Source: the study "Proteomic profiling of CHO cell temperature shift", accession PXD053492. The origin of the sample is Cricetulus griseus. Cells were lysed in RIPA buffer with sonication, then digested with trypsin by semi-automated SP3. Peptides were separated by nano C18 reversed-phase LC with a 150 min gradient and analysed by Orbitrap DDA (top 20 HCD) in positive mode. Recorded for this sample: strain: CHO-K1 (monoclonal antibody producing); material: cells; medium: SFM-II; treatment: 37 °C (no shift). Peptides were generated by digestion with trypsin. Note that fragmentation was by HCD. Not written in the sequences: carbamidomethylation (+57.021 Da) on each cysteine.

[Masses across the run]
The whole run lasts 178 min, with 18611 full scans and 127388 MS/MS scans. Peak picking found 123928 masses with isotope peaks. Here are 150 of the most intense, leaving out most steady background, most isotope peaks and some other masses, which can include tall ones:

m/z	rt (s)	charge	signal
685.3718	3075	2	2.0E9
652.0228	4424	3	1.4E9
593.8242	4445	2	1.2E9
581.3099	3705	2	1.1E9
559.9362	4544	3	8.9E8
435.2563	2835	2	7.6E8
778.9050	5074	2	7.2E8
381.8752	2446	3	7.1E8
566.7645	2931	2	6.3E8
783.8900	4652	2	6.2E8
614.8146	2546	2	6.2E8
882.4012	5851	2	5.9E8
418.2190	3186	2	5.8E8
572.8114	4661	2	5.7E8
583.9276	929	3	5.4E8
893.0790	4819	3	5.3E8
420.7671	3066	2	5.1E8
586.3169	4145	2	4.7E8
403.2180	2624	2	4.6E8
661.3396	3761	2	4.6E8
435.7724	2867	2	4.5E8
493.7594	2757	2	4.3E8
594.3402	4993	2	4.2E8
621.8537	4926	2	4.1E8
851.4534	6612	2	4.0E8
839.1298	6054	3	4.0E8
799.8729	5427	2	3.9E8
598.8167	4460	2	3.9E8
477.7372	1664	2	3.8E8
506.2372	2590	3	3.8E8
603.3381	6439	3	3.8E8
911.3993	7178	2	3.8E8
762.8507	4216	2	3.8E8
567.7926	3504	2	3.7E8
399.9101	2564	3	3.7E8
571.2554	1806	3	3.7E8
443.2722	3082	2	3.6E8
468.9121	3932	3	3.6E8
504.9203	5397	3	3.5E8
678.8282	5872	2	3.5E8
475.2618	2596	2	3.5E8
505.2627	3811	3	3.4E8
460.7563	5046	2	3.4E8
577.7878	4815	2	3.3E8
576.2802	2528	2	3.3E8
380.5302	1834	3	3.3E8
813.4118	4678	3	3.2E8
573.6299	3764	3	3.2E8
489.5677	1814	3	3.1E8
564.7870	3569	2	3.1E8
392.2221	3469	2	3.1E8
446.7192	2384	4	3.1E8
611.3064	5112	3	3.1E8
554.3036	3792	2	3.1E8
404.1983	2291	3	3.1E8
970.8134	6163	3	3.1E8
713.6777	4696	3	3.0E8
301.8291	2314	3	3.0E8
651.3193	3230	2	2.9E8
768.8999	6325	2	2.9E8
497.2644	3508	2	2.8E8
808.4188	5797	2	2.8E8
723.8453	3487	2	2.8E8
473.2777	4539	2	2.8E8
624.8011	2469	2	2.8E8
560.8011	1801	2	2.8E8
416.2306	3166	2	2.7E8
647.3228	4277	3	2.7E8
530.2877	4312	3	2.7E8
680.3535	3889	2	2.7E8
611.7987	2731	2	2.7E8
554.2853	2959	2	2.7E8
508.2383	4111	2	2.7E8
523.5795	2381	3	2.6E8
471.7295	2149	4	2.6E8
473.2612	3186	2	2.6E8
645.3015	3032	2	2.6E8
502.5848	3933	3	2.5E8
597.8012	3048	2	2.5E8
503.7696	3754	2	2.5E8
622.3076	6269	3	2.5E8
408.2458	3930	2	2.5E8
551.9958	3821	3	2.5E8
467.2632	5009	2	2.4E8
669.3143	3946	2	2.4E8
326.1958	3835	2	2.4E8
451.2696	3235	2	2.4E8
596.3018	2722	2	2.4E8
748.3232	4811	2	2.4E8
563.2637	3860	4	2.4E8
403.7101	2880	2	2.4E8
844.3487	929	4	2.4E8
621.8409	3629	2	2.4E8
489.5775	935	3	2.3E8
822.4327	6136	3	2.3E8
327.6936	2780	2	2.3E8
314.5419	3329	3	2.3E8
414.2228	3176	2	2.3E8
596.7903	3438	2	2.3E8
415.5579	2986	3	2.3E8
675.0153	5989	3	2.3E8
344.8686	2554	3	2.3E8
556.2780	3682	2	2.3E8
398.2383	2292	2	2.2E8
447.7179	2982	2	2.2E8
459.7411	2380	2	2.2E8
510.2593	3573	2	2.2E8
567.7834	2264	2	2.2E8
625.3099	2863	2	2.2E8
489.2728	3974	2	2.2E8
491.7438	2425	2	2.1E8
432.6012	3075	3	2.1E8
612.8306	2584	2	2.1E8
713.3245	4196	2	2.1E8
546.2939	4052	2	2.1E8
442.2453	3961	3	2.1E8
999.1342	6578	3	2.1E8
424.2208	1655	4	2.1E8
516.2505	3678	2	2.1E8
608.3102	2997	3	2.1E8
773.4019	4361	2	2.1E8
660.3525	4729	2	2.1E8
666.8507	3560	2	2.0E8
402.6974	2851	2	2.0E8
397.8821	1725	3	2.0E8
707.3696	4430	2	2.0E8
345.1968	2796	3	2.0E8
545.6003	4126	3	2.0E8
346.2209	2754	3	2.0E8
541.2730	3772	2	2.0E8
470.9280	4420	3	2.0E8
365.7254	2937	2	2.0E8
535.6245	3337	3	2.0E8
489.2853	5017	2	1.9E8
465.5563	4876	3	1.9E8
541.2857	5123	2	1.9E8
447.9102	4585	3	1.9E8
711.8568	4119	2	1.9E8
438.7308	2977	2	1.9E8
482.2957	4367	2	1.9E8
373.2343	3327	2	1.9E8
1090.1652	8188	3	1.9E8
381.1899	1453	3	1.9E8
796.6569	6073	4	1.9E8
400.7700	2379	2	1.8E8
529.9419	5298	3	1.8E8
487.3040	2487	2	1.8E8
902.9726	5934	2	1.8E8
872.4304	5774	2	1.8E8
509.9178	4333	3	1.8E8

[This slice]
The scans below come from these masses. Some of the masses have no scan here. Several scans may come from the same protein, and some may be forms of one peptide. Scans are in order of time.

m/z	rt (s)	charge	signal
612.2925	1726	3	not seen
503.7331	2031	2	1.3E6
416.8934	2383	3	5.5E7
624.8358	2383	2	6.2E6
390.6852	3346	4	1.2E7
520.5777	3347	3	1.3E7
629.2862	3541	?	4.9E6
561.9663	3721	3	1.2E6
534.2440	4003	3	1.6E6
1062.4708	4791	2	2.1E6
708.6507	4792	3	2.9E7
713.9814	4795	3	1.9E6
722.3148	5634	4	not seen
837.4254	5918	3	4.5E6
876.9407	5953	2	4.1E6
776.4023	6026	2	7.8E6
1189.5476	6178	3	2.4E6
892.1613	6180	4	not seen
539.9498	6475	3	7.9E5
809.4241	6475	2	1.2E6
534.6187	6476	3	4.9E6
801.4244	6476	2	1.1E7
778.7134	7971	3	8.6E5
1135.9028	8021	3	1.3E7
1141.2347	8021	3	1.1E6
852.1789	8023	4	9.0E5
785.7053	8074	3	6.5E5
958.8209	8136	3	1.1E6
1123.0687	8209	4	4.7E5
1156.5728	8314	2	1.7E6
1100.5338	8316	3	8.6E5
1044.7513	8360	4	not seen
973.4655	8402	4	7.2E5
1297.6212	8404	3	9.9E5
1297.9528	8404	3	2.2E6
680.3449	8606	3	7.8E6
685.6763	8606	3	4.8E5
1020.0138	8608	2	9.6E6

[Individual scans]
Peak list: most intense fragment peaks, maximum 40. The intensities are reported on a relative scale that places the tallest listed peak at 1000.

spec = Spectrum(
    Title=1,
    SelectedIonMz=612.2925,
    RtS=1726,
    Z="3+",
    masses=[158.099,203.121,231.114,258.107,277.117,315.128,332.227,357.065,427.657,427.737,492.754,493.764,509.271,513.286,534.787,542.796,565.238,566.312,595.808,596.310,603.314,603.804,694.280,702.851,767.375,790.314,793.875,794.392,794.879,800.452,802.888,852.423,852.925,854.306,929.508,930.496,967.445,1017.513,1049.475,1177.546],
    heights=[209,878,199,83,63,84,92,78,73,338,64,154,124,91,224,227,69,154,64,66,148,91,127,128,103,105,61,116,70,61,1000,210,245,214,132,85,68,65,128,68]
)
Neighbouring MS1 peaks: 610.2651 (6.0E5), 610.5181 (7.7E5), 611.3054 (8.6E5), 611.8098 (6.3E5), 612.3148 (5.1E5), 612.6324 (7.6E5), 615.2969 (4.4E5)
Peak labels: y3 +GKK 332.227 | y9 1049.475 | y12^2 +NLK 702.851 | y13^2 +E 767.375 | y14^2 +A 802.888 | y15^2 +V 852.423 | b2 +MV 231.114 | y14-18^2 793.875 | y14-17^2 794.392 | a2 203.121 | internal QE 258.107 | internal AEN 315.128 | y15^2+i 852.925
Possible identities:
* MVAENLKEESQEDGKK	0.90

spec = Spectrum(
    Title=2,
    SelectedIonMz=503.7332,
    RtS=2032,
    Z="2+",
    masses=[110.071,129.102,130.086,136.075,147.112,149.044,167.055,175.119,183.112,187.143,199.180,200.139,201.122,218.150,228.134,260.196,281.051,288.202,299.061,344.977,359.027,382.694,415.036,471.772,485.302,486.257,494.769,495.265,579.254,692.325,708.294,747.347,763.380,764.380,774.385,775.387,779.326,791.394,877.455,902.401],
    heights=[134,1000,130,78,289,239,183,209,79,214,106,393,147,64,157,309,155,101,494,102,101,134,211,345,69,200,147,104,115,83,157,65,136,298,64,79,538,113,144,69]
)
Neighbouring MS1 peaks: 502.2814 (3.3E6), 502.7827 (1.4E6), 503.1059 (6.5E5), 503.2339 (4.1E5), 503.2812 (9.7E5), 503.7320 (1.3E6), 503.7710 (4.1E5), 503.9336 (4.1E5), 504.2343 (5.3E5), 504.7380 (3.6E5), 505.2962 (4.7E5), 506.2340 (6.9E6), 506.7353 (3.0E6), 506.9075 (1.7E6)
Peak labels: y1 +R 175.119 | y5 579.254 | y6 +E 708.294 | y7 +A 779.326 | b2 +NL 228.134 | a2 200.139
Possible identities:
* NLAESEGMR	0.99

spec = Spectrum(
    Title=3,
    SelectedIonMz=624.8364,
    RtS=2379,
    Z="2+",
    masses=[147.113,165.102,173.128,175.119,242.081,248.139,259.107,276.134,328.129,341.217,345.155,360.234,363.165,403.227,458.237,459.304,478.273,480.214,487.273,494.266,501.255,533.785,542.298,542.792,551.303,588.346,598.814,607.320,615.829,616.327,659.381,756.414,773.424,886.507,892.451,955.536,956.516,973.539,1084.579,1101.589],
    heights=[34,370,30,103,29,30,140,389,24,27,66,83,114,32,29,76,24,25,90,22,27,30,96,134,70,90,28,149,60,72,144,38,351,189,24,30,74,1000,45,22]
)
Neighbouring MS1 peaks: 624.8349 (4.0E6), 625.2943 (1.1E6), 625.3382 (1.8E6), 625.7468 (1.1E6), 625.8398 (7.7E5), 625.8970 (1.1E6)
Peak labels: y1 +R 175.119 | y3 +GK 360.234 | y4 +V 459.304 | y5 +E 588.346 | y6 +A 659.381 | y7 +N 773.424 | y8 +L 886.507 | y9 +S 973.539 | y9^2 487.273 | y10 +Q 1101.589 | y10^2 551.303 | b2 +FQ 276.134 | b3 +S 363.165 | y9-18 955.536 | y9-17 956.516 | y9-18^2 478.273 | y10-17 1084.579 | y10-18^2 542.298 | y10-17^2 542.792 | b2-17 259.107 | b3-18 345.155 | b4-18 458.237 | a2 248.139 | parent-18^2 615.829 | parent-17^2 616.327
Possible identities:
* FQSLNAEVGKR	0.99

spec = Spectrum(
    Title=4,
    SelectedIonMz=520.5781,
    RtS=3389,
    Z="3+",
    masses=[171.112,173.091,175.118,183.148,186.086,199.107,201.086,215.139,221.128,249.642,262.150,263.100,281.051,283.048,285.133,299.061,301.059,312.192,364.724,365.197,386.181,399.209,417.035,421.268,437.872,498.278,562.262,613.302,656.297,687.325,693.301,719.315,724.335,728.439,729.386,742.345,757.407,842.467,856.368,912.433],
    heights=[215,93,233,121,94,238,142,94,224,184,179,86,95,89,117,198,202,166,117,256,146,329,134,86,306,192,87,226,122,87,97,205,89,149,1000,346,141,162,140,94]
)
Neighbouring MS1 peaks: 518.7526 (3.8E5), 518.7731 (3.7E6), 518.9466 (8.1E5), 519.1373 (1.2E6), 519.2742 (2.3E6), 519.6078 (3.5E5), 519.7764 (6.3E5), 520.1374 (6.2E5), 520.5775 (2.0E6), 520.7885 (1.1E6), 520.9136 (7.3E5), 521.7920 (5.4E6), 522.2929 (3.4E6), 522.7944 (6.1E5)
Peak labels: y1 +R 175.118 | y2 +S 262.150 | y3 +H 399.209 | y4 +V 498.278 | y4^2 249.642 | y5 +D 613.302 | y6 +E 742.345 | y11^3 437.872 | b3 +TFH 386.181 | b6 +FDA 719.315 | b12^2 693.301 | y6-18 724.335 | a2 221.128
Possible identities:
* TFHFDAVEDVHSR	0.99

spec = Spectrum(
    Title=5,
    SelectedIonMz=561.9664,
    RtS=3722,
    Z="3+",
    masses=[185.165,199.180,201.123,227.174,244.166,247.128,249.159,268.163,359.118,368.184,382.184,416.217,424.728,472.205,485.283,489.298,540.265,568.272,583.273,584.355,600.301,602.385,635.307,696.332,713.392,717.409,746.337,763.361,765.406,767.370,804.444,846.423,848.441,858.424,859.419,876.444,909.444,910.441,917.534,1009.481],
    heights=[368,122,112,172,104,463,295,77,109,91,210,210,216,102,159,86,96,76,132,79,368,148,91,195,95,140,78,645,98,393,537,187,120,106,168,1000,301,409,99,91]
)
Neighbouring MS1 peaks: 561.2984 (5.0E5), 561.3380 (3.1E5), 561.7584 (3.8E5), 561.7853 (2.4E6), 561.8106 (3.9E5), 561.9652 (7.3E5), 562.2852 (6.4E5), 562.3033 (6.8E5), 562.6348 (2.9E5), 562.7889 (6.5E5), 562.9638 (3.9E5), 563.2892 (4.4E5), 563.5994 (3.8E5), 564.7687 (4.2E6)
Peak labels: y4 489.298 | y5 +L 602.385 | y6 +D 717.409 | y7 +S 804.444 | y8 +L 917.534 | b5 568.272 | b6 +Q 696.332 | b7 +A 767.370
Possible identities:
* LTHSEQALSDLQLTK	0.99

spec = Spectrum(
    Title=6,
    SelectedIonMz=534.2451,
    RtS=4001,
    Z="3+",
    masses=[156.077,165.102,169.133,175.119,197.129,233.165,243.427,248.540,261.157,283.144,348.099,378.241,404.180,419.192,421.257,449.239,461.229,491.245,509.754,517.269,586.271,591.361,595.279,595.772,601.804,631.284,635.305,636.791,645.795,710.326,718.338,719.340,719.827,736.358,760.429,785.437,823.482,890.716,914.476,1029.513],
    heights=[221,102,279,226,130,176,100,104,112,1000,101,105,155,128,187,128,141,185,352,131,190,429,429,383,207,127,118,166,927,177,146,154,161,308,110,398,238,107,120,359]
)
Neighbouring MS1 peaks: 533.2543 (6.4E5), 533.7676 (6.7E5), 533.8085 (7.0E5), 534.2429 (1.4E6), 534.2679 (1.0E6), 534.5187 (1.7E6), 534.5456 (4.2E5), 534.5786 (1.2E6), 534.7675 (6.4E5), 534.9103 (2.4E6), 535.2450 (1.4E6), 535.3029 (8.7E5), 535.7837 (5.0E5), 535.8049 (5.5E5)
Peak labels: y1 +R 175.119 | y3 +FV 421.257 | y5 +GI 591.361 | y7 +GH 785.437 | y8 +E 914.476 | y9 +D 1029.513 | y10^2 +C 595.279 | y11^2 +T 645.795 | y12^2 +F 719.340 | y8-17^2 449.239 | y10-18^2 586.271 | y11-18^2 636.791 | y12-18^2 710.326 | a2 283.144 | internal IF-28 233.165 | internal IF 261.157
Possible identities:
* YFTCDEGHGIFVR	0.99

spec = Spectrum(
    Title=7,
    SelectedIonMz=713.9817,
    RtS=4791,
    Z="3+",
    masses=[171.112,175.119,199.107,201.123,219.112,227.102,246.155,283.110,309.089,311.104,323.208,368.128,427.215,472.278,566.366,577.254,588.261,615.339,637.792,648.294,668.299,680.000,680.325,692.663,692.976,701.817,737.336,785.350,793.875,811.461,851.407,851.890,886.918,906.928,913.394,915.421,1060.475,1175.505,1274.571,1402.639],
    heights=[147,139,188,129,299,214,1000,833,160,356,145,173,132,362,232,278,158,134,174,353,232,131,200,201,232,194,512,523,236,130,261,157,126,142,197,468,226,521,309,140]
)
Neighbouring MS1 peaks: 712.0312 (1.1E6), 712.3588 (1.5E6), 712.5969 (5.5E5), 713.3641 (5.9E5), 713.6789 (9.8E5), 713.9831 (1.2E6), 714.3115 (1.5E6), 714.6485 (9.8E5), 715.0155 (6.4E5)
Peak labels: y1 +R 175.119 | y2 +A 246.155 | y5 +SED 577.254 | y6 +A 648.294 | y7 +H 785.350 | y9 +FQ 1060.475 | y10 +D 1175.505 | y10^2 588.261 | y11 +V 1274.571 | y11^2 637.792 | y12 +Q 1402.639 | y12^2 701.817 | y13^2 +A 737.336 | y14^2 +L 793.875 | y16^2 +AD 886.918 | y17^2 +G 915.421 | b2 +M(ox)Y 311.104 | b3 +G 368.128 | a2 283.110
Possible identities:
* M(ox)YGADLAQVDFQHASEDAR	0.99

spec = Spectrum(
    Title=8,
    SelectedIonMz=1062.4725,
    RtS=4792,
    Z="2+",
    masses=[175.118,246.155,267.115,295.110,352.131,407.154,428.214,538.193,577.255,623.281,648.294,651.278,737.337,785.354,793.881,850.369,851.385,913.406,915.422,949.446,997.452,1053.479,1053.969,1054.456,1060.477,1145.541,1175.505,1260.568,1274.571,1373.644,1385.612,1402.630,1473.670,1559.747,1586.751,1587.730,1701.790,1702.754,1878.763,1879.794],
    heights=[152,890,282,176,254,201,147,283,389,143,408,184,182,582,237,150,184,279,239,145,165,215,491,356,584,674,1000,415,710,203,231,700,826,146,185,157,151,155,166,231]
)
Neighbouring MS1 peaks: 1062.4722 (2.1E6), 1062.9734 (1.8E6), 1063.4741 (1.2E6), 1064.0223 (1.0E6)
Compared with scan 7, the neutral mass is about 15.99 Da lighter. Recurring here: that scan's y7, y9, y10, y11, y12, y13^2, y14^2 and y17^2. Moved by the same mass: that scan's b2 to 295.110, b3 to 352.131.
Peak labels: y1 +R 175.118 | y2 +A 246.155 | y5 +SED 577.255 | y6 +A 648.294 | y7 +H 785.354 | y8 +Q 913.406 | y9 +F 1060.477 | y10 +D 1175.505 | y11 +V 1274.571 | y12 +Q 1402.630 | y13 +A 1473.670 | y13^2 737.337 | y14 +L 1586.751 | y14^2 793.881 | y15 +D 1701.790 | y15^2 851.385 | y17^2 +GA 915.422 | b2 +MY 295.110 | b3 +G 352.131 | b5 +AD 538.193 | b6 +L 651.278 | b8 +AQ 850.369 | b9 +V 949.446 | y12-17 1385.612 | a2 267.115 | a6 623.281 | internal YGAD 407.154 | internal DLAQ 428.214
Possible identities:
* MYGADLAQVDFQHASEDAR	0.99

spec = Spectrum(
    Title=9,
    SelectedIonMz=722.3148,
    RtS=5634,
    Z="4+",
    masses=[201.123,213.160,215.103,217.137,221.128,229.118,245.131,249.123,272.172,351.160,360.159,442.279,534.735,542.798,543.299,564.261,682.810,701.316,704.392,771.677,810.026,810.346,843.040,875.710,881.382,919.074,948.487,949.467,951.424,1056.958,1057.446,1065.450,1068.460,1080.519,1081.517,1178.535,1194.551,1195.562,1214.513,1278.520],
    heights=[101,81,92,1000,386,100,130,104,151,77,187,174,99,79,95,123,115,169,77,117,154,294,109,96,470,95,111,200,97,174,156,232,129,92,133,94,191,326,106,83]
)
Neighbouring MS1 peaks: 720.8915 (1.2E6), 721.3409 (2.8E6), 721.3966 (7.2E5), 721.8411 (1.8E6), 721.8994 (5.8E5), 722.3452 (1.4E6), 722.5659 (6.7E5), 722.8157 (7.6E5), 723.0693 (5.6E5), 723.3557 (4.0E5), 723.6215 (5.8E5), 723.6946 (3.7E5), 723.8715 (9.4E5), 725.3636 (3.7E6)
Peak labels: y4 564.261 | y5 +H 701.316 | y5^2 351.160 | y7 +SY 951.424 | y8 +N 1065.450 | y9 +L 1178.535 | y10^2 +W 682.810 | y16^2 1056.958 | y18^3 +SL 771.677 | y19^2 +D 1214.513 | y19^3 810.026 | y20^3 +V 843.040 | y21^3 +D 881.382 | y22^3 +I 919.074 | b2 +MI 245.131 | b3 +D 360.159 | a2 217.137 | internal SL 201.123 | internal DV 215.103 | internal ID 229.118
Possible identities:
* MIDVDSLTDKECDWLNSYHQTCR	0.99

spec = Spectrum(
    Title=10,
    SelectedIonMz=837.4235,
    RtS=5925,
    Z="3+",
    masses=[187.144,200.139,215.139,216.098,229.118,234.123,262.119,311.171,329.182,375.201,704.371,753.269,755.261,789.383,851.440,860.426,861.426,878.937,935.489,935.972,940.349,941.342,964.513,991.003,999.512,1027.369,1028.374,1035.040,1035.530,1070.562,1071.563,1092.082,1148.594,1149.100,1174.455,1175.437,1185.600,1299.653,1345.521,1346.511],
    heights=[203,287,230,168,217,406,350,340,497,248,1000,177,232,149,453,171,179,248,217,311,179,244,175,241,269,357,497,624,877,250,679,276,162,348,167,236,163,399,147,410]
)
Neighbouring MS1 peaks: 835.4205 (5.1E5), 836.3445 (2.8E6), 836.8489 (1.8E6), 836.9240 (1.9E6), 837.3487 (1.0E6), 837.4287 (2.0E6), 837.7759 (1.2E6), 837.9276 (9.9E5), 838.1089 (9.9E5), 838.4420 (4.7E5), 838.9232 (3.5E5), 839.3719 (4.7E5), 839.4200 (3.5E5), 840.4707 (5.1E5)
Peak labels: y9 1035.530 | y10 +L 1148.594
Possible identities:
* LLASGAM(ox)SESRGWLQPFSTATQR	0.45

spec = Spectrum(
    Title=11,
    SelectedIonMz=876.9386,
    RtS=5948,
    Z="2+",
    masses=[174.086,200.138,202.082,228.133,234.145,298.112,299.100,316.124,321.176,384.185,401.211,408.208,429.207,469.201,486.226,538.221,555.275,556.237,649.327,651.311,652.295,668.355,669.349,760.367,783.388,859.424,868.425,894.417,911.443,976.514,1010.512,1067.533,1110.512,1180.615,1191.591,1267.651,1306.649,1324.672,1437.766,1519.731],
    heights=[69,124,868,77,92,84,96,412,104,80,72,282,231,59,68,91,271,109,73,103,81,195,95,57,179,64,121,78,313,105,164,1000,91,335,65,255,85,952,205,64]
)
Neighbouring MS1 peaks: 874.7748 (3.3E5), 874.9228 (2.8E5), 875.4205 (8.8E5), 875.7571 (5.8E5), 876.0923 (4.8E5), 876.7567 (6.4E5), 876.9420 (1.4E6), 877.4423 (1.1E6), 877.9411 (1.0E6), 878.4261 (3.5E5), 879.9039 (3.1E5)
Peak labels: y2 +SK 234.145 | y3 +S 321.176 | y4 +S 408.208 | y5 +F 555.275 | y6 +L 668.355 | y7 +D 783.388 | y8 +Q 911.443 | y9 +V 1010.512 | y10 +G 1067.533 | y11 +L 1180.615 | y12 +S 1267.651 | y13 +G 1324.672 | y14 +L 1437.766 | b2 +NS 202.082 | b3 +N 316.124 | b4 +L 429.207 | b5 +G 486.226 | b15 1519.731 | y8-17 894.417 | y13-18 1306.649 | b3-18 298.112 | b3-17 299.100 | b5-17 469.201 | b6-17 556.237 | a2 174.086 | a4 401.211 | parent-17^2 868.425 | internal NL-28 200.138 | internal NL 228.133
Possible identities:
* NSNLGSLGVQDLFSSSK	0.99

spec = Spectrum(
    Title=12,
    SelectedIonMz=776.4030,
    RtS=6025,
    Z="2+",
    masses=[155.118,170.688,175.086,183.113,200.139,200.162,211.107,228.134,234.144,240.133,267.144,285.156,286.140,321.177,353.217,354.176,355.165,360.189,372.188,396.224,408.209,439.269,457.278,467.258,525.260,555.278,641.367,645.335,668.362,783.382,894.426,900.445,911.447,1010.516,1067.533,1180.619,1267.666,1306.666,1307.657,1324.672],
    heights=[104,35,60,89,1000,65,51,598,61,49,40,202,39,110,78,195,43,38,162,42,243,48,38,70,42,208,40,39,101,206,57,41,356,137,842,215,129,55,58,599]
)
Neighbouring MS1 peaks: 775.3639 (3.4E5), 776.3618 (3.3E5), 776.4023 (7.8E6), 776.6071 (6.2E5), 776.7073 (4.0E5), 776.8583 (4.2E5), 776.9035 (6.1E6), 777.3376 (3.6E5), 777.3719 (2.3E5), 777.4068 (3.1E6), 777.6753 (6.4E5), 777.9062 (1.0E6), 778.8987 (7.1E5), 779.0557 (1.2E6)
Compared with scan 11, the neutral mass is about 201.07 Da lighter. The peaks in common include that scan's y6, y7, y8, y9, y10, y11, y12 and y13. Moved by the same mass: that scan's b4 to 228.134 (b2 here), b5 to 285.156 (b3 here).
Peak labels: y2 +SK 234.144 | y3 +S 321.177 | y4 +S 408.209 | y5 +F 555.278 | y6 +L 668.362 | y7 +D 783.382 | y8 +Q 911.447 | y9 +V 1010.516 | y10 +G 1067.533 | y11 +L 1180.619 | y12 +S 1267.666 | y13 +G 1324.672 | b2 +NL 228.134 | b3 +G 285.156 | b4 +S 372.188 | b7 +LGV 641.367 | y8-17 894.426 | y13-18 1306.666 | y13-17 1307.657 | b2-17 211.107 | b3-18 267.144 | b4-18 354.176 | b4-17 355.165 | b5-18 467.258 | b6-17 525.260 | a2 200.139
Possible identities:
* NLGSLGVQDLFSSSK	0.99

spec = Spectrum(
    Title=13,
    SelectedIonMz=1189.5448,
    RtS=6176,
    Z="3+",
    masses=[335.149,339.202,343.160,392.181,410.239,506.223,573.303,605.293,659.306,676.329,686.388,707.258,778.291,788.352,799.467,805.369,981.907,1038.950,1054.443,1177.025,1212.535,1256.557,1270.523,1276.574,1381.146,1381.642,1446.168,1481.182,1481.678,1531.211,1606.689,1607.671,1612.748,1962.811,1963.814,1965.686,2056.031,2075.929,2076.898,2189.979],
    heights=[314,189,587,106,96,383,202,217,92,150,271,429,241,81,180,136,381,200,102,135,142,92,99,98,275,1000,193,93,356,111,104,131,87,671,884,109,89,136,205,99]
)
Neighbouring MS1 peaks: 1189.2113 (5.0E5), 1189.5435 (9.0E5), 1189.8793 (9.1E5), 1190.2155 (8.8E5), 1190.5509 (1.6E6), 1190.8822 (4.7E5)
Peak labels: y2 +CR 335.149 | y5 +PCD 707.258 | y6 +A 778.291 | y8 +YI 1054.443 | y10 +SE 1270.523 | y13 +AHQ(deam) 1607.671 | y17 1963.814 | y18 +I 2076.898 | y18^2 1038.950 | y19 +I 2189.979 | y20^2 +Y 1177.025 | y21^2 +A 1212.535 | y22^2 +Q 1276.574 | y24^2 +PI 1381.642 | y25^2 +E 1446.168 | y26^2 +A 1481.678 | y27^2 +V 1531.211 | y28^2 +Y 1612.748 | b3 +NVE 343.160 | b4 +Y 506.223 | b5 +V 605.293 | b6 +A 676.329 | b7 +E 805.369 | b6-17 659.306 | b7-17 788.352 | internal PIQ 339.202 | internal VEY 392.181 | internal PIQA 410.239 | internal PIQAY 573.303 | internal PIQAYI 686.388
Possible identities:
* NVEYVAEPIQAYIIPSGDAHQ(deam)SEYIAPCDCR	0.25

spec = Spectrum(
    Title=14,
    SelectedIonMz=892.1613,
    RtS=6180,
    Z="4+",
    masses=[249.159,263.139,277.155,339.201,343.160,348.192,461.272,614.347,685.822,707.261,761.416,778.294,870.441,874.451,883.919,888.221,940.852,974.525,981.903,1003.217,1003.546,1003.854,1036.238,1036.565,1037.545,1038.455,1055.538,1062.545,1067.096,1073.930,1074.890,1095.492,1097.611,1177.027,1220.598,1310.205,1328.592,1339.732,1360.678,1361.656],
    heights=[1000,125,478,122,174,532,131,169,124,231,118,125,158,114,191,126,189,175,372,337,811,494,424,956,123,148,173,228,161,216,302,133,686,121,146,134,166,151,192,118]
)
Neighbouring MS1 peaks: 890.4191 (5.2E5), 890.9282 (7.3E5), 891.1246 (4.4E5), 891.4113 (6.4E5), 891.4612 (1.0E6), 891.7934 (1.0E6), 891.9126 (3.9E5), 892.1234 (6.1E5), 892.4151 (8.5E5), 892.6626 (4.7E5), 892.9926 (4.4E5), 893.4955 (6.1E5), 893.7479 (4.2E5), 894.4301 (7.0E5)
Peak labels: y5 707.261 | y6 +A 778.294 | y17^2 981.903 | y18^2 +I 1038.455 | b3 +NVE 343.160
Possible identities:
* NVEYVAEPIQAYIIPSGDAHQSEYIAPCDCR	0.60

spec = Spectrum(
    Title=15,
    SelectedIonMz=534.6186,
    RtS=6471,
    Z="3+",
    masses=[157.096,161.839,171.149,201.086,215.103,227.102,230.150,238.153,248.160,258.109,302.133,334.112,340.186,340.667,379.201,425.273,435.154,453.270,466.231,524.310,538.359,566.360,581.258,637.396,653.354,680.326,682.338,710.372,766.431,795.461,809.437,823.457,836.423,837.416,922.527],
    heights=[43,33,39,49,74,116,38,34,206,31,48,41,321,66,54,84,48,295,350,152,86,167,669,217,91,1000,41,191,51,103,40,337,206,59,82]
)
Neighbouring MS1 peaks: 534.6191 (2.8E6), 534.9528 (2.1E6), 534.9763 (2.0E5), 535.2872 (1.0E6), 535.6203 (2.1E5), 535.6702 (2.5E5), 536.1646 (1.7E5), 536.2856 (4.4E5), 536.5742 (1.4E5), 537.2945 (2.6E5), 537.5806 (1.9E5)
Peak labels: y2 +TK 248.160 | y3 +M 379.201 | y4 +S 466.231 | y5 +D 581.258 | y6 +V 680.326 | y6^2 340.667 | y8 +GV 836.423 | b3 +IPE 340.186 | b4 +L 453.270 | b5 +L 566.360 | b6 +A 637.396 | b7 +E 766.431 | b8 +G 823.457 | b9 +V 922.527 | y2-18 230.150 | a4 425.273 | a5 538.359 | a8 795.461 | internal GV 157.096 | internal AE 201.086 | internal VD 215.103 | internal PE 227.102 | internal AEG 258.109 | internal VDS 302.133 | internal DSMT 435.154 | internal PELLA 524.310 | internal PELLAE 653.354
Possible identities:
* IPELLAEGVVDSMTK	0.99

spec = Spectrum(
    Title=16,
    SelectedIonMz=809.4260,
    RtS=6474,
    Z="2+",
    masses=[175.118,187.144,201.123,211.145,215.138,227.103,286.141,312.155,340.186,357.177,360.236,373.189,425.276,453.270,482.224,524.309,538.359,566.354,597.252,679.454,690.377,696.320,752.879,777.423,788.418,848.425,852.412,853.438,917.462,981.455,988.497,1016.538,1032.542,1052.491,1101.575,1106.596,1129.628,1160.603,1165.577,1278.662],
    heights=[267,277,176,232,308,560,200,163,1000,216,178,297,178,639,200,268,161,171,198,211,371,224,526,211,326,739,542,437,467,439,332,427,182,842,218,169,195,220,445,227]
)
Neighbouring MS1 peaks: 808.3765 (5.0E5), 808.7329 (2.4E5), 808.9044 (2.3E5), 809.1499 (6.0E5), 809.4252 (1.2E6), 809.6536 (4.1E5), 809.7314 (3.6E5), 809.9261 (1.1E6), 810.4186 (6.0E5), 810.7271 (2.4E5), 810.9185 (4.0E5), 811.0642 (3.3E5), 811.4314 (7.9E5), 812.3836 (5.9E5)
Relative to scan 15, the neutral mass is about 16.00 Da heavier. Recurring here: that scan's b3, b4 and b5. Shifted by that mass: that scan's y4 to 482.224, y5 to 597.252, y6 to 696.320, y8 to 852.412.
Peak labels: y4 482.224 | y5 +D 597.252 | y6 +V 696.320 | y8 +GV 852.412 | y9 +E 981.455 | y10 +A 1052.491 | y11 +L 1165.577 | y12 +L 1278.662 | y14^2 +PE 752.879 | b2 +IP 211.145 | b3 +E 340.186 | b4 +L 453.270 | b5 +L 566.354 | y8-64 788.418 | y9-64 917.462 | y10-64 988.497 | y11-64 1101.575 | a4 425.276 | a5 538.359 | parent-64^2 777.423 | internal PE 227.103 | internal EGV 286.141 | internal AEGV 357.177 | internal PELLA 524.309
Possible identities:
* IPELLAEGVVDSM(ox)TK	0.99

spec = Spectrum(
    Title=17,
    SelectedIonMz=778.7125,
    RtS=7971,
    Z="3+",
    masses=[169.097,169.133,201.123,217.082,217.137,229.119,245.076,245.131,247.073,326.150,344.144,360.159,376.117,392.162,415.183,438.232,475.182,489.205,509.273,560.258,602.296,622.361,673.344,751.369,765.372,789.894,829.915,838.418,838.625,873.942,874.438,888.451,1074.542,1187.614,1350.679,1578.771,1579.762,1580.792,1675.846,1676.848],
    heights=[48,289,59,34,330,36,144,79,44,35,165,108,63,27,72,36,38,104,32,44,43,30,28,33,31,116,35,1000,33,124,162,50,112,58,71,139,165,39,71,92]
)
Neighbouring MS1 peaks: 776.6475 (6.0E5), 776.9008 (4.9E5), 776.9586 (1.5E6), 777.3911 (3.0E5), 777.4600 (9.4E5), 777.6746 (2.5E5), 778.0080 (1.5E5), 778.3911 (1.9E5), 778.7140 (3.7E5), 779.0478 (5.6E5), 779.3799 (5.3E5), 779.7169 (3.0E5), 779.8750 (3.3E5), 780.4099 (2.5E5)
Peak labels: y4 438.232 | y5 +A 509.273 | y6 +L 622.361 | y8 +EH 888.451 | y9 +W 1074.542 | y10 +I 1187.614 | y11 +Y 1350.679 | y13 +PM 1578.771 | y13^2 789.894 | y14 +P 1675.846 | y14^2 838.418 | y15^2 +A 873.942 | b2 +LM 245.131 | b3 +D 360.159 | b4 +E 489.205 | y14-17^2 829.915 | a2 217.137 | internal AP 169.097 | internal EV-28 201.123 | internal DE-28 217.082 | internal EV 229.119 | internal DE 245.076 | internal MD 247.073 | internal DEV 344.144 | internal MDE 376.117 | internal PMY 392.162 | internal DEVA 415.183 | y15^2+i 874.438 | y13+i 1579.762 | y14+i 1676.848
Possible identities:
* LMDEVAPPMYIWEHLASGFK	0.99

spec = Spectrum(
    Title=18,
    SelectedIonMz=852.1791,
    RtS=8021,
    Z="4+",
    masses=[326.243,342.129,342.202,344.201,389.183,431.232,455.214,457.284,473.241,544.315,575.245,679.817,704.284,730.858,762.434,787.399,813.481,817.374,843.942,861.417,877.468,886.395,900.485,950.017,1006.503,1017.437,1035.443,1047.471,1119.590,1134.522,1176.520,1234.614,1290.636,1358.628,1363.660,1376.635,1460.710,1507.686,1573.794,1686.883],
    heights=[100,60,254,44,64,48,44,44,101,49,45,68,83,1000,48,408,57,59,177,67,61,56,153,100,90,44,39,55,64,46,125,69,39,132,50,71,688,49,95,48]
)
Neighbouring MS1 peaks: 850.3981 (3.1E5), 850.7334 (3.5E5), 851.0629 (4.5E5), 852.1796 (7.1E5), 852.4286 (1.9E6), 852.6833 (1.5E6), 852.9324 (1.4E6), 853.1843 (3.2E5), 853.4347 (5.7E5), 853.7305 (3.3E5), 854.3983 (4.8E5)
Peak labels: y7 762.434 | y8 +D 877.468 | y9 +E 1006.503 | y10 +I 1119.590 | y11 +D 1234.614 | y12 +E 1363.660 | y13 +P 1460.710 | y13^2 730.858 | y14 +L 1573.794 | y14^2 787.399 | y15 +L 1686.883 | y15^2 843.942 | y16^2 +I 900.485 | y17^2 +V 950.017 | b3 +VLE 342.202 | b4 +M 473.241 | b7 +PYQ 861.417 | b9 +GE 1047.471 | b10 +E 1176.520 | b12 +LS 1376.635 | b13 +M 1507.686 | b12-18 1358.628 | internal VIL 326.243 | internal PED 342.129 | internal MVI 344.201 | internal PYQ 389.183 | internal LSMV 431.232 | internal LPED 455.214 | internal MVIL 457.284 | internal PYQGE 575.245 | internal PYQGEE 704.284
Possible identities:
* VLEMPYQGEELSMVILLPEDIEDESTGLKK	0.99

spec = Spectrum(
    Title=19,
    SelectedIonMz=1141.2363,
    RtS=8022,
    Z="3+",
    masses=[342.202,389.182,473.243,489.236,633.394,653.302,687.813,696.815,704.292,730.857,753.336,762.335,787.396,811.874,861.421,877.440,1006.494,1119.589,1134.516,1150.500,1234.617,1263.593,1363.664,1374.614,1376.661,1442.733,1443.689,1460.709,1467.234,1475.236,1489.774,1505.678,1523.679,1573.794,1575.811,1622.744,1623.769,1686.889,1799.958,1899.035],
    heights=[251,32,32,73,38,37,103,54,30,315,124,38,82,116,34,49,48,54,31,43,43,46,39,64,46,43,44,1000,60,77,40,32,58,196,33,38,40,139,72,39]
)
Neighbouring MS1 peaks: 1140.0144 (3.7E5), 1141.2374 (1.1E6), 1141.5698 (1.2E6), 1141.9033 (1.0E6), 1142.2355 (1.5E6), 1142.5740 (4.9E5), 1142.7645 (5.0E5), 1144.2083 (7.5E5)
Relative to scan 18, the neutral mass is about 16.00 Da heavier. Shared peaks include that scan's y10, y11, y12, y13, y13^2, y14, y14^2 and y15. Moved by the same mass: that scan's b13 to 1523.679.
Peak labels: y6 633.394 | y9 +EDE 1006.494 | y10 +I 1119.589 | y11 +D 1234.617 | y12 +E 1363.664 | y13 +P 1460.709 | y13^2 730.857 | y14 +L 1573.794 | y14^2 787.396 | y15 +L 1686.889 | y16 +I 1799.958 | y17 +V 1899.035 | y26^2 1475.236 | b3 +VLE 342.202 | b4 +M 473.243 | b7 +PYQ 861.421 | b13 1523.679 | b14 +V 1622.744 | y13-17 1443.689 | b13-18 1505.678 | internal PYQ 389.182 | internal PYQGEE 704.292
Possible identities:
* VLEMPYQGEELSM(ox)VILLPEDIEDESTGLKK	0.70
* VLEM(ox)PYQGEELSMVILLPEDIEDESTGLKK	0.20
The doubt is over which residue is modified.

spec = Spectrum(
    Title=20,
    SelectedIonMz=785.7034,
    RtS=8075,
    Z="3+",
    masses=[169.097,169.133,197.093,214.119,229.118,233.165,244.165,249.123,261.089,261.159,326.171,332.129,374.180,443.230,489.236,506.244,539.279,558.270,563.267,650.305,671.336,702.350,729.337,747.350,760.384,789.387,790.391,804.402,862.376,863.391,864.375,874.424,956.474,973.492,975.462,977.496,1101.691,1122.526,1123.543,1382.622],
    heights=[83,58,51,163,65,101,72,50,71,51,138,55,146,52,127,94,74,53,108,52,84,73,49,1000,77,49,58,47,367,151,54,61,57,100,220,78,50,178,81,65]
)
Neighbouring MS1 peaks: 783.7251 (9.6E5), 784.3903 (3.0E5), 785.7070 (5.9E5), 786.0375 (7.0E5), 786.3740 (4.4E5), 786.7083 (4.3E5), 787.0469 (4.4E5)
Peak labels: y4 506.244 | y5 +G 563.267 | y6 +S 650.305 | y7 +P 747.350 | y7^2 374.180 | y8 +D 862.376 | y9 +L 975.462 | y10 +F 1122.526 | y12 +ME 1382.622 | b2 +VN 214.119 | b5 +PVE 539.279 | b6 +Y 702.350 | b7 +S 789.387 | b9 +IA 973.492 | y7-18 729.337 | b2-17 197.093 | b9-17 956.474 | internal VE 229.118 | internal FL-28 233.165 | internal ME 261.089 | internal FL 261.159 | internal PVE 326.171 | internal AME 332.129 | internal PVEY 489.236
Possible identities:
* VNPVEYSIAMEFLDPSGPMMK	0.99

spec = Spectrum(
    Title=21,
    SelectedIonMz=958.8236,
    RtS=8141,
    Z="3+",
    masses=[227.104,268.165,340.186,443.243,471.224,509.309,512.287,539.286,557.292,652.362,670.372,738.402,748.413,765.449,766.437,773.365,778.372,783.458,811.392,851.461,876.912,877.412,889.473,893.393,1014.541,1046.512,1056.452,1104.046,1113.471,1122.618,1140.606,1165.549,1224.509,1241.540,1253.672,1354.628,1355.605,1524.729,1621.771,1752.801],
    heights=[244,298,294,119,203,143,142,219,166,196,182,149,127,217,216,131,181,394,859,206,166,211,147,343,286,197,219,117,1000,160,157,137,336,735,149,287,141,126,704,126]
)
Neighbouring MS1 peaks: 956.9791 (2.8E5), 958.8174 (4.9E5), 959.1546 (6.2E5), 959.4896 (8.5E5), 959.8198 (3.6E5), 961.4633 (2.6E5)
Peak labels: y7 778.372 | y8 +D 893.393 | y9 +Y 1056.452 | y10 +G 1113.471 | y11 +Q 1241.540 | y12 +I 1354.628 | y14 +GL 1524.729 | y15 +P 1621.771 | y15^2 811.392 | y16 +M 1752.801 | y16^2 876.912 | y19^2 +PEI 1046.512 | b5 557.292 | b6 +L 670.372 | b7 +L 783.458 | b11 1253.672 | y11-17 1224.509 | b5-18 539.286 | b6-18 652.362 | b7-18 765.449 | b7-17 766.437 | internal PE 227.104 | internal PGL 268.165 | internal LPE 340.186 | internal PEIM 471.224 | internal PGLIQ 509.309 | y16^2+i 877.412
Possible identities:
* ETLNVLLPEIMPGLIQGYDNSESSVR	0.90

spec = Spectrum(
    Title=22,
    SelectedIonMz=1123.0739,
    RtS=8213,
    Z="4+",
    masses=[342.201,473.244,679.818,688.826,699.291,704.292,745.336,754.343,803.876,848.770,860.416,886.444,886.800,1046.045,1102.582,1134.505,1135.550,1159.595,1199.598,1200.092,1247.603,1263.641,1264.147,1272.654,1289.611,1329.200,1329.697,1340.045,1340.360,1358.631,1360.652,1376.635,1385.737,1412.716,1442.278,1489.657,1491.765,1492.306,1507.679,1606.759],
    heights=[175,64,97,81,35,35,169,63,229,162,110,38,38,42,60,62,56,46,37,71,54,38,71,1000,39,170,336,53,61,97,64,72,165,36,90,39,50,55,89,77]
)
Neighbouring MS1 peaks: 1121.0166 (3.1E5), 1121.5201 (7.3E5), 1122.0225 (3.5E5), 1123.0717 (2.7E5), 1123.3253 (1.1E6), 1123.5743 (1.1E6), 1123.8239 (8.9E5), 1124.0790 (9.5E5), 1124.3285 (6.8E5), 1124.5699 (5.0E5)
Relative to scan 18, the neutral mass is about 1083.58 Da heavier. Shared peaks include scan 18's b3, b4, b12 and b13. Shifted by that mass, divided by the ion's charge: that scan's y13^2 to 1272.654 (y22^2 here), y14^2 to 1329.200 (y23^2 here), y15^2 to 1385.737 (y24^2 here), y16^2 to 1442.278 (y25^2 here).
Peak labels: y9 1102.582 | y20^2 1159.595 | y22^2 +PE 1272.654 | y22^3 848.770 | y23^2 +L 1329.200 | y24^2 +L 1385.737 | y25^2 +I 1442.278 | b3 +VLE 342.201 | b4 +M 473.244 | b11 1289.611 | b12 +S 1376.635 | b13 +M 1507.679 | b14 +V 1606.759 | y22-18^2 1263.641 | y22-17^2 1264.147 | b12-18 1358.631 | b13-18 1489.657 | internal PYQGEE 704.292 | y23^2+i 1329.697
Possible identities:
* VLEMPYQGEELSMVILLPEDIEDESTGLKKIEEQLTLEK	0.90

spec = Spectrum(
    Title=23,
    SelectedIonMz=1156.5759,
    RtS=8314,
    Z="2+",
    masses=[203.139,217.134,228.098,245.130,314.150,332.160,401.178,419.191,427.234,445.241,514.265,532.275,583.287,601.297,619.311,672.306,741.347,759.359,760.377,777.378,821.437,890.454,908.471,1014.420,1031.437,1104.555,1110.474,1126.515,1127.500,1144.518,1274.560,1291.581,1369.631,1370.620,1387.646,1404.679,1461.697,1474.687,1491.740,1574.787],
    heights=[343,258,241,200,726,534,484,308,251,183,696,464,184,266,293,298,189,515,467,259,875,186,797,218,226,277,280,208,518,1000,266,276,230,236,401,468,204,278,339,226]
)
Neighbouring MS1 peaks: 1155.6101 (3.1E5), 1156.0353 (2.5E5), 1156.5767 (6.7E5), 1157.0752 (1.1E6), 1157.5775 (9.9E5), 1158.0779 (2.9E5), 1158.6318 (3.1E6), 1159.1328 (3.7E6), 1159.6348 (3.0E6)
Peak labels: y2 +AL 203.139 | y8 821.437 | y9 +S 908.471 | b6 672.306 | b10 1031.437 | b11 +I 1144.518 | b12 +F 1291.581 | b13 +I 1404.679 | y9-18 890.454 | b10-17 1014.420 | b11-18 1126.515 | b11-17 1127.500 | b12-17 1274.560 | b13-17 1387.646 | b14-17 1474.687 | internal PF-28 217.134 | internal PF 245.130 | internal SPF-18 314.150 | internal SPF 332.160 | internal SPFS 419.191 | internal FISP 445.241 | internal PFSIS 532.275 | internal PFSISS 619.311
Possible identities:
* SLNENNSTGNIFISPFSISSAL	0.90

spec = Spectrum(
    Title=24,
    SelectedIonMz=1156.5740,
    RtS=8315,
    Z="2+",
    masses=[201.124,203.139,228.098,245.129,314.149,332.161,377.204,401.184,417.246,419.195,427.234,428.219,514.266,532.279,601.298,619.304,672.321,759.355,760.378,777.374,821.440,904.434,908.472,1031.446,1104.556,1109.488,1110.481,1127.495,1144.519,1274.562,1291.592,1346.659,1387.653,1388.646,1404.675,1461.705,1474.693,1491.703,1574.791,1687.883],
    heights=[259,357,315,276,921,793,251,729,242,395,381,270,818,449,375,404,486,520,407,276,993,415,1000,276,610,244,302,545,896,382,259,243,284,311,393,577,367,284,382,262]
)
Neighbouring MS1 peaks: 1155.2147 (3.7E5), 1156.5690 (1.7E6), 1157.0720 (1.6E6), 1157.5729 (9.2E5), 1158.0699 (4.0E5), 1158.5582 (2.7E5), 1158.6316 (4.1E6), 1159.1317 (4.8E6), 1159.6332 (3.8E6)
Same precursor as scan 23 and at about the same time. Shared peaks include scan 23's b10, b11, b12, b13, y2, y8 and y9.
Peak labels: y2 +AL 203.139 | y4 +SS 377.204 | y8 821.440 | y9 +S 908.472 | b2 +SL 201.124 | b10 1031.446 | b11 +I 1144.519 | b12 +F 1291.592 | b13 +I 1404.675 | b14 +S 1491.703 | b11-17 1127.495 | b12-17 1274.562 | b13-17 1387.653 | b14-17 1474.693 | internal SPF-18 314.149 | internal SPF 332.161 | internal SPFS 419.195 | internal PFSIS 532.279 | b13-17+i 1388.646
Possible identities:
* SLNENNSTGNIFISPFSISSAL	0.90

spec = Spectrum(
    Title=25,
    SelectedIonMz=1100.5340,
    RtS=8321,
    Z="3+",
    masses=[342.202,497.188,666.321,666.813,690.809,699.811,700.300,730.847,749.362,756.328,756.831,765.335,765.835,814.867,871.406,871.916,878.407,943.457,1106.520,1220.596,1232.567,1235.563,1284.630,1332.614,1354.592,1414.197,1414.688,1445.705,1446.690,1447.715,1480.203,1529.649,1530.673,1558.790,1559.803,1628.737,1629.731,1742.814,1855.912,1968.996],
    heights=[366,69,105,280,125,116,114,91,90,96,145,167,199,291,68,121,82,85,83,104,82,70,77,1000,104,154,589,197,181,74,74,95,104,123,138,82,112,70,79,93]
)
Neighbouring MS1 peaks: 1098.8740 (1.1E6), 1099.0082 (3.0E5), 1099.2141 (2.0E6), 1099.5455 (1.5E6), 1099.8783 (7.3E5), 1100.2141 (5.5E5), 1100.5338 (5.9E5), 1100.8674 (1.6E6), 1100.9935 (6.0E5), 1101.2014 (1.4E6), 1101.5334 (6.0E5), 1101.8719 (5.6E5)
Peak labels: y7 749.362 | y8 +E 878.407 | y10 +DI 1106.520 | y11 +E 1235.563 | y12 +P 1332.614 | y12^2 666.813 | y13 +L 1445.705 | y14 +L 1558.790 | y25^2 1414.197 | b3 +VLE 342.202 | b13 1529.649 | b14 +V 1628.737 | y14+i 1559.803 | b14+i 1629.731
Possible identities:
* VLEMPYQGEELSMVILLPEDIEDESTGLK and a sodium ion in place of a proton (+21.982 Da), position not fixed by the fragments	0.40

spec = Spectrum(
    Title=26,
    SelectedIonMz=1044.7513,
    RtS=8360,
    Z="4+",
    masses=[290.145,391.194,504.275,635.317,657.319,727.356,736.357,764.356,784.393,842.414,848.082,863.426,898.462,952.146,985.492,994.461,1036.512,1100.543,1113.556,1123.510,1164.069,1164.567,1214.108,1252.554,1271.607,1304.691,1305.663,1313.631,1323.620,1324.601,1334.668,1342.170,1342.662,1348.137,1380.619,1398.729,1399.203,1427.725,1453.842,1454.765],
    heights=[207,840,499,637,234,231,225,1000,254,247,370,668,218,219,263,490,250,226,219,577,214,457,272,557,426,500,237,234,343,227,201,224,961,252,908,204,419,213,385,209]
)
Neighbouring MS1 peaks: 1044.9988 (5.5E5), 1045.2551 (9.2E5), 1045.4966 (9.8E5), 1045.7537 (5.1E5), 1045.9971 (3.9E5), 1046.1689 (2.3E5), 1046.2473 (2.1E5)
Peak labels: y2 +DR 290.145 | y3 +T 391.194 | y4 +L 504.275 | y5 +M 635.317 | y6 +E 764.356 | y7 +V 863.426 | y8 +M 994.461 | y9 +E 1123.510 | y10 +E 1252.554 | y12 +GA 1380.619 | b7 898.462 | b8 +S 985.492 | b9 +Q 1113.556 | b11 +AE 1313.631 | b11^2 657.319 | b13^2 +GT 736.357 | b20^2 1164.069 | b13-18^2 727.356 | b20^2+i 1164.567
Possible identities:
* ERLQEELSQAEGTIDELKEQVDAALGAEEMVEMLTDR	0.90

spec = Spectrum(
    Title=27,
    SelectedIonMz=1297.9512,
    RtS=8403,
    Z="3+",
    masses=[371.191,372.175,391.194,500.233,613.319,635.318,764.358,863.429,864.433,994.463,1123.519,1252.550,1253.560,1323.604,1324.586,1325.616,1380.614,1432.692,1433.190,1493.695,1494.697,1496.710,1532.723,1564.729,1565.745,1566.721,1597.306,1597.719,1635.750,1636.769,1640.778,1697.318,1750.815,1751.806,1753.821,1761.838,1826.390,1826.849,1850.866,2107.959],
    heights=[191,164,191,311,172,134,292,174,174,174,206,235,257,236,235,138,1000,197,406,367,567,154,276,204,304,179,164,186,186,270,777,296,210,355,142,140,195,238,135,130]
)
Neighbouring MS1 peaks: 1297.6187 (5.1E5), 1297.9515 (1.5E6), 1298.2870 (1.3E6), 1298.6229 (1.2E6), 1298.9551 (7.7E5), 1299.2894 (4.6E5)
Peak labels: y3 +TDR 391.194 | y5 +ML 635.318 | y6 +E 764.358 | y7 +V 863.429 | y8 +M 994.463 | y9 +E 1123.519 | y10 +E 1252.550 | y11 +A 1323.604 | y12 +G 1380.614 | y13 +L 1493.695 | y14 +A 1564.729 | y15 +A 1635.750 | y16 +D 1750.815 | y27^2 1496.710 | b3 +LQE 371.191 | b4 +E 500.233 | b5 +L 613.319 | y32-18^2 1751.806 | internal EEL 372.175 | y7+i 864.433 | y10+i 1253.560 | y13+i 1494.697 | y14+i 1565.745
Possible identities:
* LQEELSQAEGTIDELKEQVDAALGAEEMVEMLTDR isolated at M+1	0.50
* LQEELSQAEGTIDELKEQ(deam)VDAALGAEEMVEMLTDR	0.25
A deamidated peptide is hard to tell from a heavier isotope of the unmodified one.

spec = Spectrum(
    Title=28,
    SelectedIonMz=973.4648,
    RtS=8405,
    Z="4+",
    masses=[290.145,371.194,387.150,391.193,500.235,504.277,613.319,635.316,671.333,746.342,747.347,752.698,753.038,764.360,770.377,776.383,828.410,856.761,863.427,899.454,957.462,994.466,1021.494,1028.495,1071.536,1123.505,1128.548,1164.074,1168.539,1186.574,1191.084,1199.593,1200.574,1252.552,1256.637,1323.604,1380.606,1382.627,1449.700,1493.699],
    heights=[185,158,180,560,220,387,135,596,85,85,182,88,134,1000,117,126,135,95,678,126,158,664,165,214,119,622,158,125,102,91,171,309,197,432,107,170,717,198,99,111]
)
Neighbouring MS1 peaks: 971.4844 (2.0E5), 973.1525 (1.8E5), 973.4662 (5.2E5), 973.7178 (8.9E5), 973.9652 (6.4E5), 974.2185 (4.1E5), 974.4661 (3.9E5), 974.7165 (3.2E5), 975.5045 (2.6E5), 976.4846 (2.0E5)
Relative to scan 26, this peptide measures about 285.15 Da lighter. The peaks in common include scan 26's y4, y5, y6, y7, y8, y9, y10 and y12. Moved by the same mass, divided by the ion's charge: scan 26's b7 to 613.319 (b5 here), b9 to 828.410 (b7 here), b11 to 1028.495 (b9 here), b20^2 to 1021.494 (b18^2 here).
Peak labels: y2 +DR 290.145 | y3 +T 391.193 | y4 +L 504.277 | y5 +M 635.316 | y6 +E 764.360 | y7 +V 863.427 | y8 +M 994.466 | y9 +E 1123.505 | y10 +E 1252.552 | y11 +A 1323.604 | y12 +G 1380.606 | y13 +L 1493.699 | y13^2 747.347 | b3 +LQE 371.194 | b4 +E 500.235 | b5 +L 613.319 | b7 +SQ 828.410 | b8 +A 899.454 | b9 +E 1028.495 | b11 +GT 1186.574 | b17^2 957.462 | b18^2 +Q 1021.494 | b20^2 +VD 1128.548 | b21^2 +A 1164.074 | b22^2 +A 1199.593 | y6-18 746.342 | b11-18 1168.539 | b22-17^2 1191.084 | internal QEE 387.150
Possible identities:
* LQEELSQAEGTIDELKEQVDAALGAEEMVEMLTDR	0.99

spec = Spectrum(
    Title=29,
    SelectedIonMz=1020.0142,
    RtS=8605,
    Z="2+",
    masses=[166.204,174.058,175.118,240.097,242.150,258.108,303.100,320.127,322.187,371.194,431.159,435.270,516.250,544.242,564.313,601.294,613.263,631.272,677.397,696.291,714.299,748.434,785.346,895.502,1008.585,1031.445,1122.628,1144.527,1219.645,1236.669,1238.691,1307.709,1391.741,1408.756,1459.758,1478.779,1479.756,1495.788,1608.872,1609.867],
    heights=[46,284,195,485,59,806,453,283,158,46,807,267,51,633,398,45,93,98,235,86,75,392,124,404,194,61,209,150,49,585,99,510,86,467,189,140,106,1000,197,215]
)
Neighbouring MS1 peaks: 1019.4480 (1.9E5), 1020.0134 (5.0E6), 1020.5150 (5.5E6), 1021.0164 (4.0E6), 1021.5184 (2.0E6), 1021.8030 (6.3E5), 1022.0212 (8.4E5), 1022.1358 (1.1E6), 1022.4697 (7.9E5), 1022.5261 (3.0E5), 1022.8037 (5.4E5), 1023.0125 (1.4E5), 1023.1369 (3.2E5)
Peak labels: y1 +R 175.118 | y2 +F 322.187 | y3 +L 435.270 | y4 +E 564.313 | y5 +L 677.397 | y6 +A 748.434 | y7 +F 895.502 | y8 +L 1008.585 | y9 +N 1122.628 | y10 +N 1236.669 | y11 +A 1307.709 | y12 +T 1408.756 | y13 +S 1495.788 | y14 +L 1608.872 | b1 +(ac)-M 174.058 | b2 +E 303.100 | b3 +Q 431.159 | b4 +L 544.242 | b5 +S 631.272 | b9 1031.445 | b10 +L 1144.527 | y10-17 1219.645 | y12-17 1391.741 | b5-18 613.263 | b7-18 785.346 | a4 516.250 | internal EQ-18 240.097 | internal QL 242.150 | internal EQ 258.108 | internal EQL 371.194 | y14+i 1609.867
Possible identities:
* (ac)-MEQLSTANNLFALELFR	0.99

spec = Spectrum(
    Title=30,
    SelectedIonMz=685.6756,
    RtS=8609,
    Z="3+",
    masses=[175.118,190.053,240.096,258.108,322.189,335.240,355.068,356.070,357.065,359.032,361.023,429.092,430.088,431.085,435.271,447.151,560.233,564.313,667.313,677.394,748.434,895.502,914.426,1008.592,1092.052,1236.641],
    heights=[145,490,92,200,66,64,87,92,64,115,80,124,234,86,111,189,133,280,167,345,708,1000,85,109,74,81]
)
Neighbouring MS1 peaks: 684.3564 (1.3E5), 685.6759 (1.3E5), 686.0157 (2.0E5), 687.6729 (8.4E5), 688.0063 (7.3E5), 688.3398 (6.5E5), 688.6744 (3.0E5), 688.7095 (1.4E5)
Against scan 29, this peptide measures about 15.99 Da heavier. The peaks in common include scan 29's y1, y2, y3, y4, y5, y6, y7 and y8. Moved by the same mass: scan 29's b1 to 190.053, b3 to 447.151, b4 to 560.233.
Peak labels: y1 +R 175.118 | y2 +F 322.189 | y3 +L 435.271 | y4 +E 564.313 | y5 +L 677.394 | y6 +A 748.434 | y7 +F 895.502 | y8 +L 1008.592 | b1 +(ac)-M(ox) 190.053 | b3 +EQ 447.151 | b4 +L 560.233 | internal EQ-18 240.096 | internal EQ 258.108
Possible identities:
* (ac)-M(ox)EQLSTANNLFALELFR	0.99

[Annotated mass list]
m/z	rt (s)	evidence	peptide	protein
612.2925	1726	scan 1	MVAENLKEESQEDGKK	Anoctamin (G3H973)
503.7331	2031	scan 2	NLAESEGMR	Xpnpep1
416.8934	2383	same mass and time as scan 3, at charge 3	FQSLNAEVGKR	Serpinb1
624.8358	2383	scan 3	FQSLNAEVGKR	Serpinb1
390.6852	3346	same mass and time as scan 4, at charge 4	TFHFDAVEDVHSR	Serpinb1
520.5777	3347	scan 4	TFHFDAVEDVHSR	Serpinb1
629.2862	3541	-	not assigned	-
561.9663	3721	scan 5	LTHSEQALSDLQLTK	Trip11
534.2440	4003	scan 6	YFTCDEGHGIFVR	Dynactin subunit 1 (A0A8C2LRX9)
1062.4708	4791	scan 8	MYGADLAQVDFQHASEDAR	Serpinb1
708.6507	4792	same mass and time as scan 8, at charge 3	MYGADLAQVDFQHASEDAR	Serpinb1
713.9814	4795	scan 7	M(ox)YGADLAQVDFQHASEDAR	Serpinb1
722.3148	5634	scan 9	MIDVDSLTDKECDWLNSYHQTCR	Xpnpep1
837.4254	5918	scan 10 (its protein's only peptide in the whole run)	LLASGAM(ox)SESRGWLQPFSTATQR (only a guess)	GrpE protein homolog (A0A9J7F859), if the peptide is right (rests on one peptide)
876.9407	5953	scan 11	NSNLGSLGVQDLFSSSK	Serpinb1
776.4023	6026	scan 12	NLGSLGVQDLFSSSK	Serpinb1
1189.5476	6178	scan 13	NVEYVAEPIQAYIIPSGDAHQ(deam)SEYIAPCDCR (only a guess)	Xpnpep1, if the peptide is right
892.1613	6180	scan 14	NVEYVAEPIQAYIIPSGDAHQSEYIAPCDCR (uncertain)	Xpnpep1, if the peptide is right
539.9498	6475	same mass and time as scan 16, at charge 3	IPELLAEGVVDSM(ox)TK	Serpinb1
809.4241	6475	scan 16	IPELLAEGVVDSM(ox)TK	Serpinb1
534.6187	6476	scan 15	IPELLAEGVVDSMTK	Serpinb1
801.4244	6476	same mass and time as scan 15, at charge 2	IPELLAEGVVDSMTK	Serpinb1
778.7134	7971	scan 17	LMDEVAPPMYIWEHLASGFK	Clasp2
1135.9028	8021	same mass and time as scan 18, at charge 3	VLEMPYQGEELSMVILLPEDIEDESTGLKK	Serpinb1
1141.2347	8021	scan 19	VLEMPYQGEELSM(ox)VILLPEDIEDESTGLKK (site uncertain)	Serpinb1
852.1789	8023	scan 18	VLEMPYQGEELSMVILLPEDIEDESTGLKK	Serpinb1
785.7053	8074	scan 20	VNPVEYSIAMEFLDPSGPMMK	Smpd4
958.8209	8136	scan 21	ETLNVLLPEIMPGLIQGYDNSESSVR	Clasp2
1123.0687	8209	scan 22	VLEMPYQGEELSMVILLPEDIEDESTGLKKIEEQLTLEK	Serpinb1
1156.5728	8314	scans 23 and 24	SLNENNSTGNIFISPFSISSAL	Serpinb1
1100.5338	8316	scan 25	VLEMPYQGEELSMVILLPEDIEDESTGLK with a sodium ion in place of a proton (+21.982 Da); the site is not settled (only a guess)	Serpinb1, if the peptide is right
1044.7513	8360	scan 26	ERLQEELSQAEGTIDELKEQVDAALGAEEMVEMLTDR	Dynactin subunit 1 (A0A8C2LRX9)
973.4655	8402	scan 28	LQEELSQAEGTIDELKEQVDAALGAEEMVEMLTDR	Dynactin subunit 1 (A0A8C2LRX9)
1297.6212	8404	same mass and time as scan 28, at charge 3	LQEELSQAEGTIDELKEQVDAALGAEEMVEMLTDR	Dynactin subunit 1 (A0A8C2LRX9)
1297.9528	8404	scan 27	LQEELSQAEGTIDELKEQVDAALGAEEMVEMLTDR isolated at M+1 (uncertain)	Dynactin subunit 1 (A0A8C2LRX9), if the peptide is right
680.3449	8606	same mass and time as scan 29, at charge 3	(ac)-MEQLSTANNLFALELFR	Serpinb1
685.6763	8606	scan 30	(ac)-M(ox)EQLSTANNLFALELFR	Serpinb1
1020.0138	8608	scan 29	(ac)-MEQLSTANNLFALELFR	Serpinb1

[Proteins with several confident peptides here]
- Scans 2 and 9: 2 peptides of Xaa-Pro aminopeptidase 1 (Xpnpep1, A0A8C2MYB7). These scans cover residues 371-379 and 619-641 of its 671 residues. Scans 13 and 14 may belong here too.
- Scans 3, 4, 7, 8, 11, 12, 15, 16, 18, 19, 22, 23, 24, 29 and 30: 10 peptides of Leukocyte elastase inhibitor (Serpinb1, G3GWX6). These scans cover residues 1-39, 57-80, 111-129, 144-158, 216-254 and 285-301 of its 379 residues. Scan 25 may belong here too.
- Scans 6, 26 and 28: 3 peptides of Dynactin subunit 1 (A0A8C2LRX9). These scans cover residues 78-90 and 410-446 of its 1281 residues. Scan 27 may belong here too.
- Scans 17 and 21: 2 peptides of CLIP-associating protein 2 isoform X12 (Clasp2, A0A9J7GUV6). These scans cover residues 118-137 and 1446-1471 of its 1528 residues.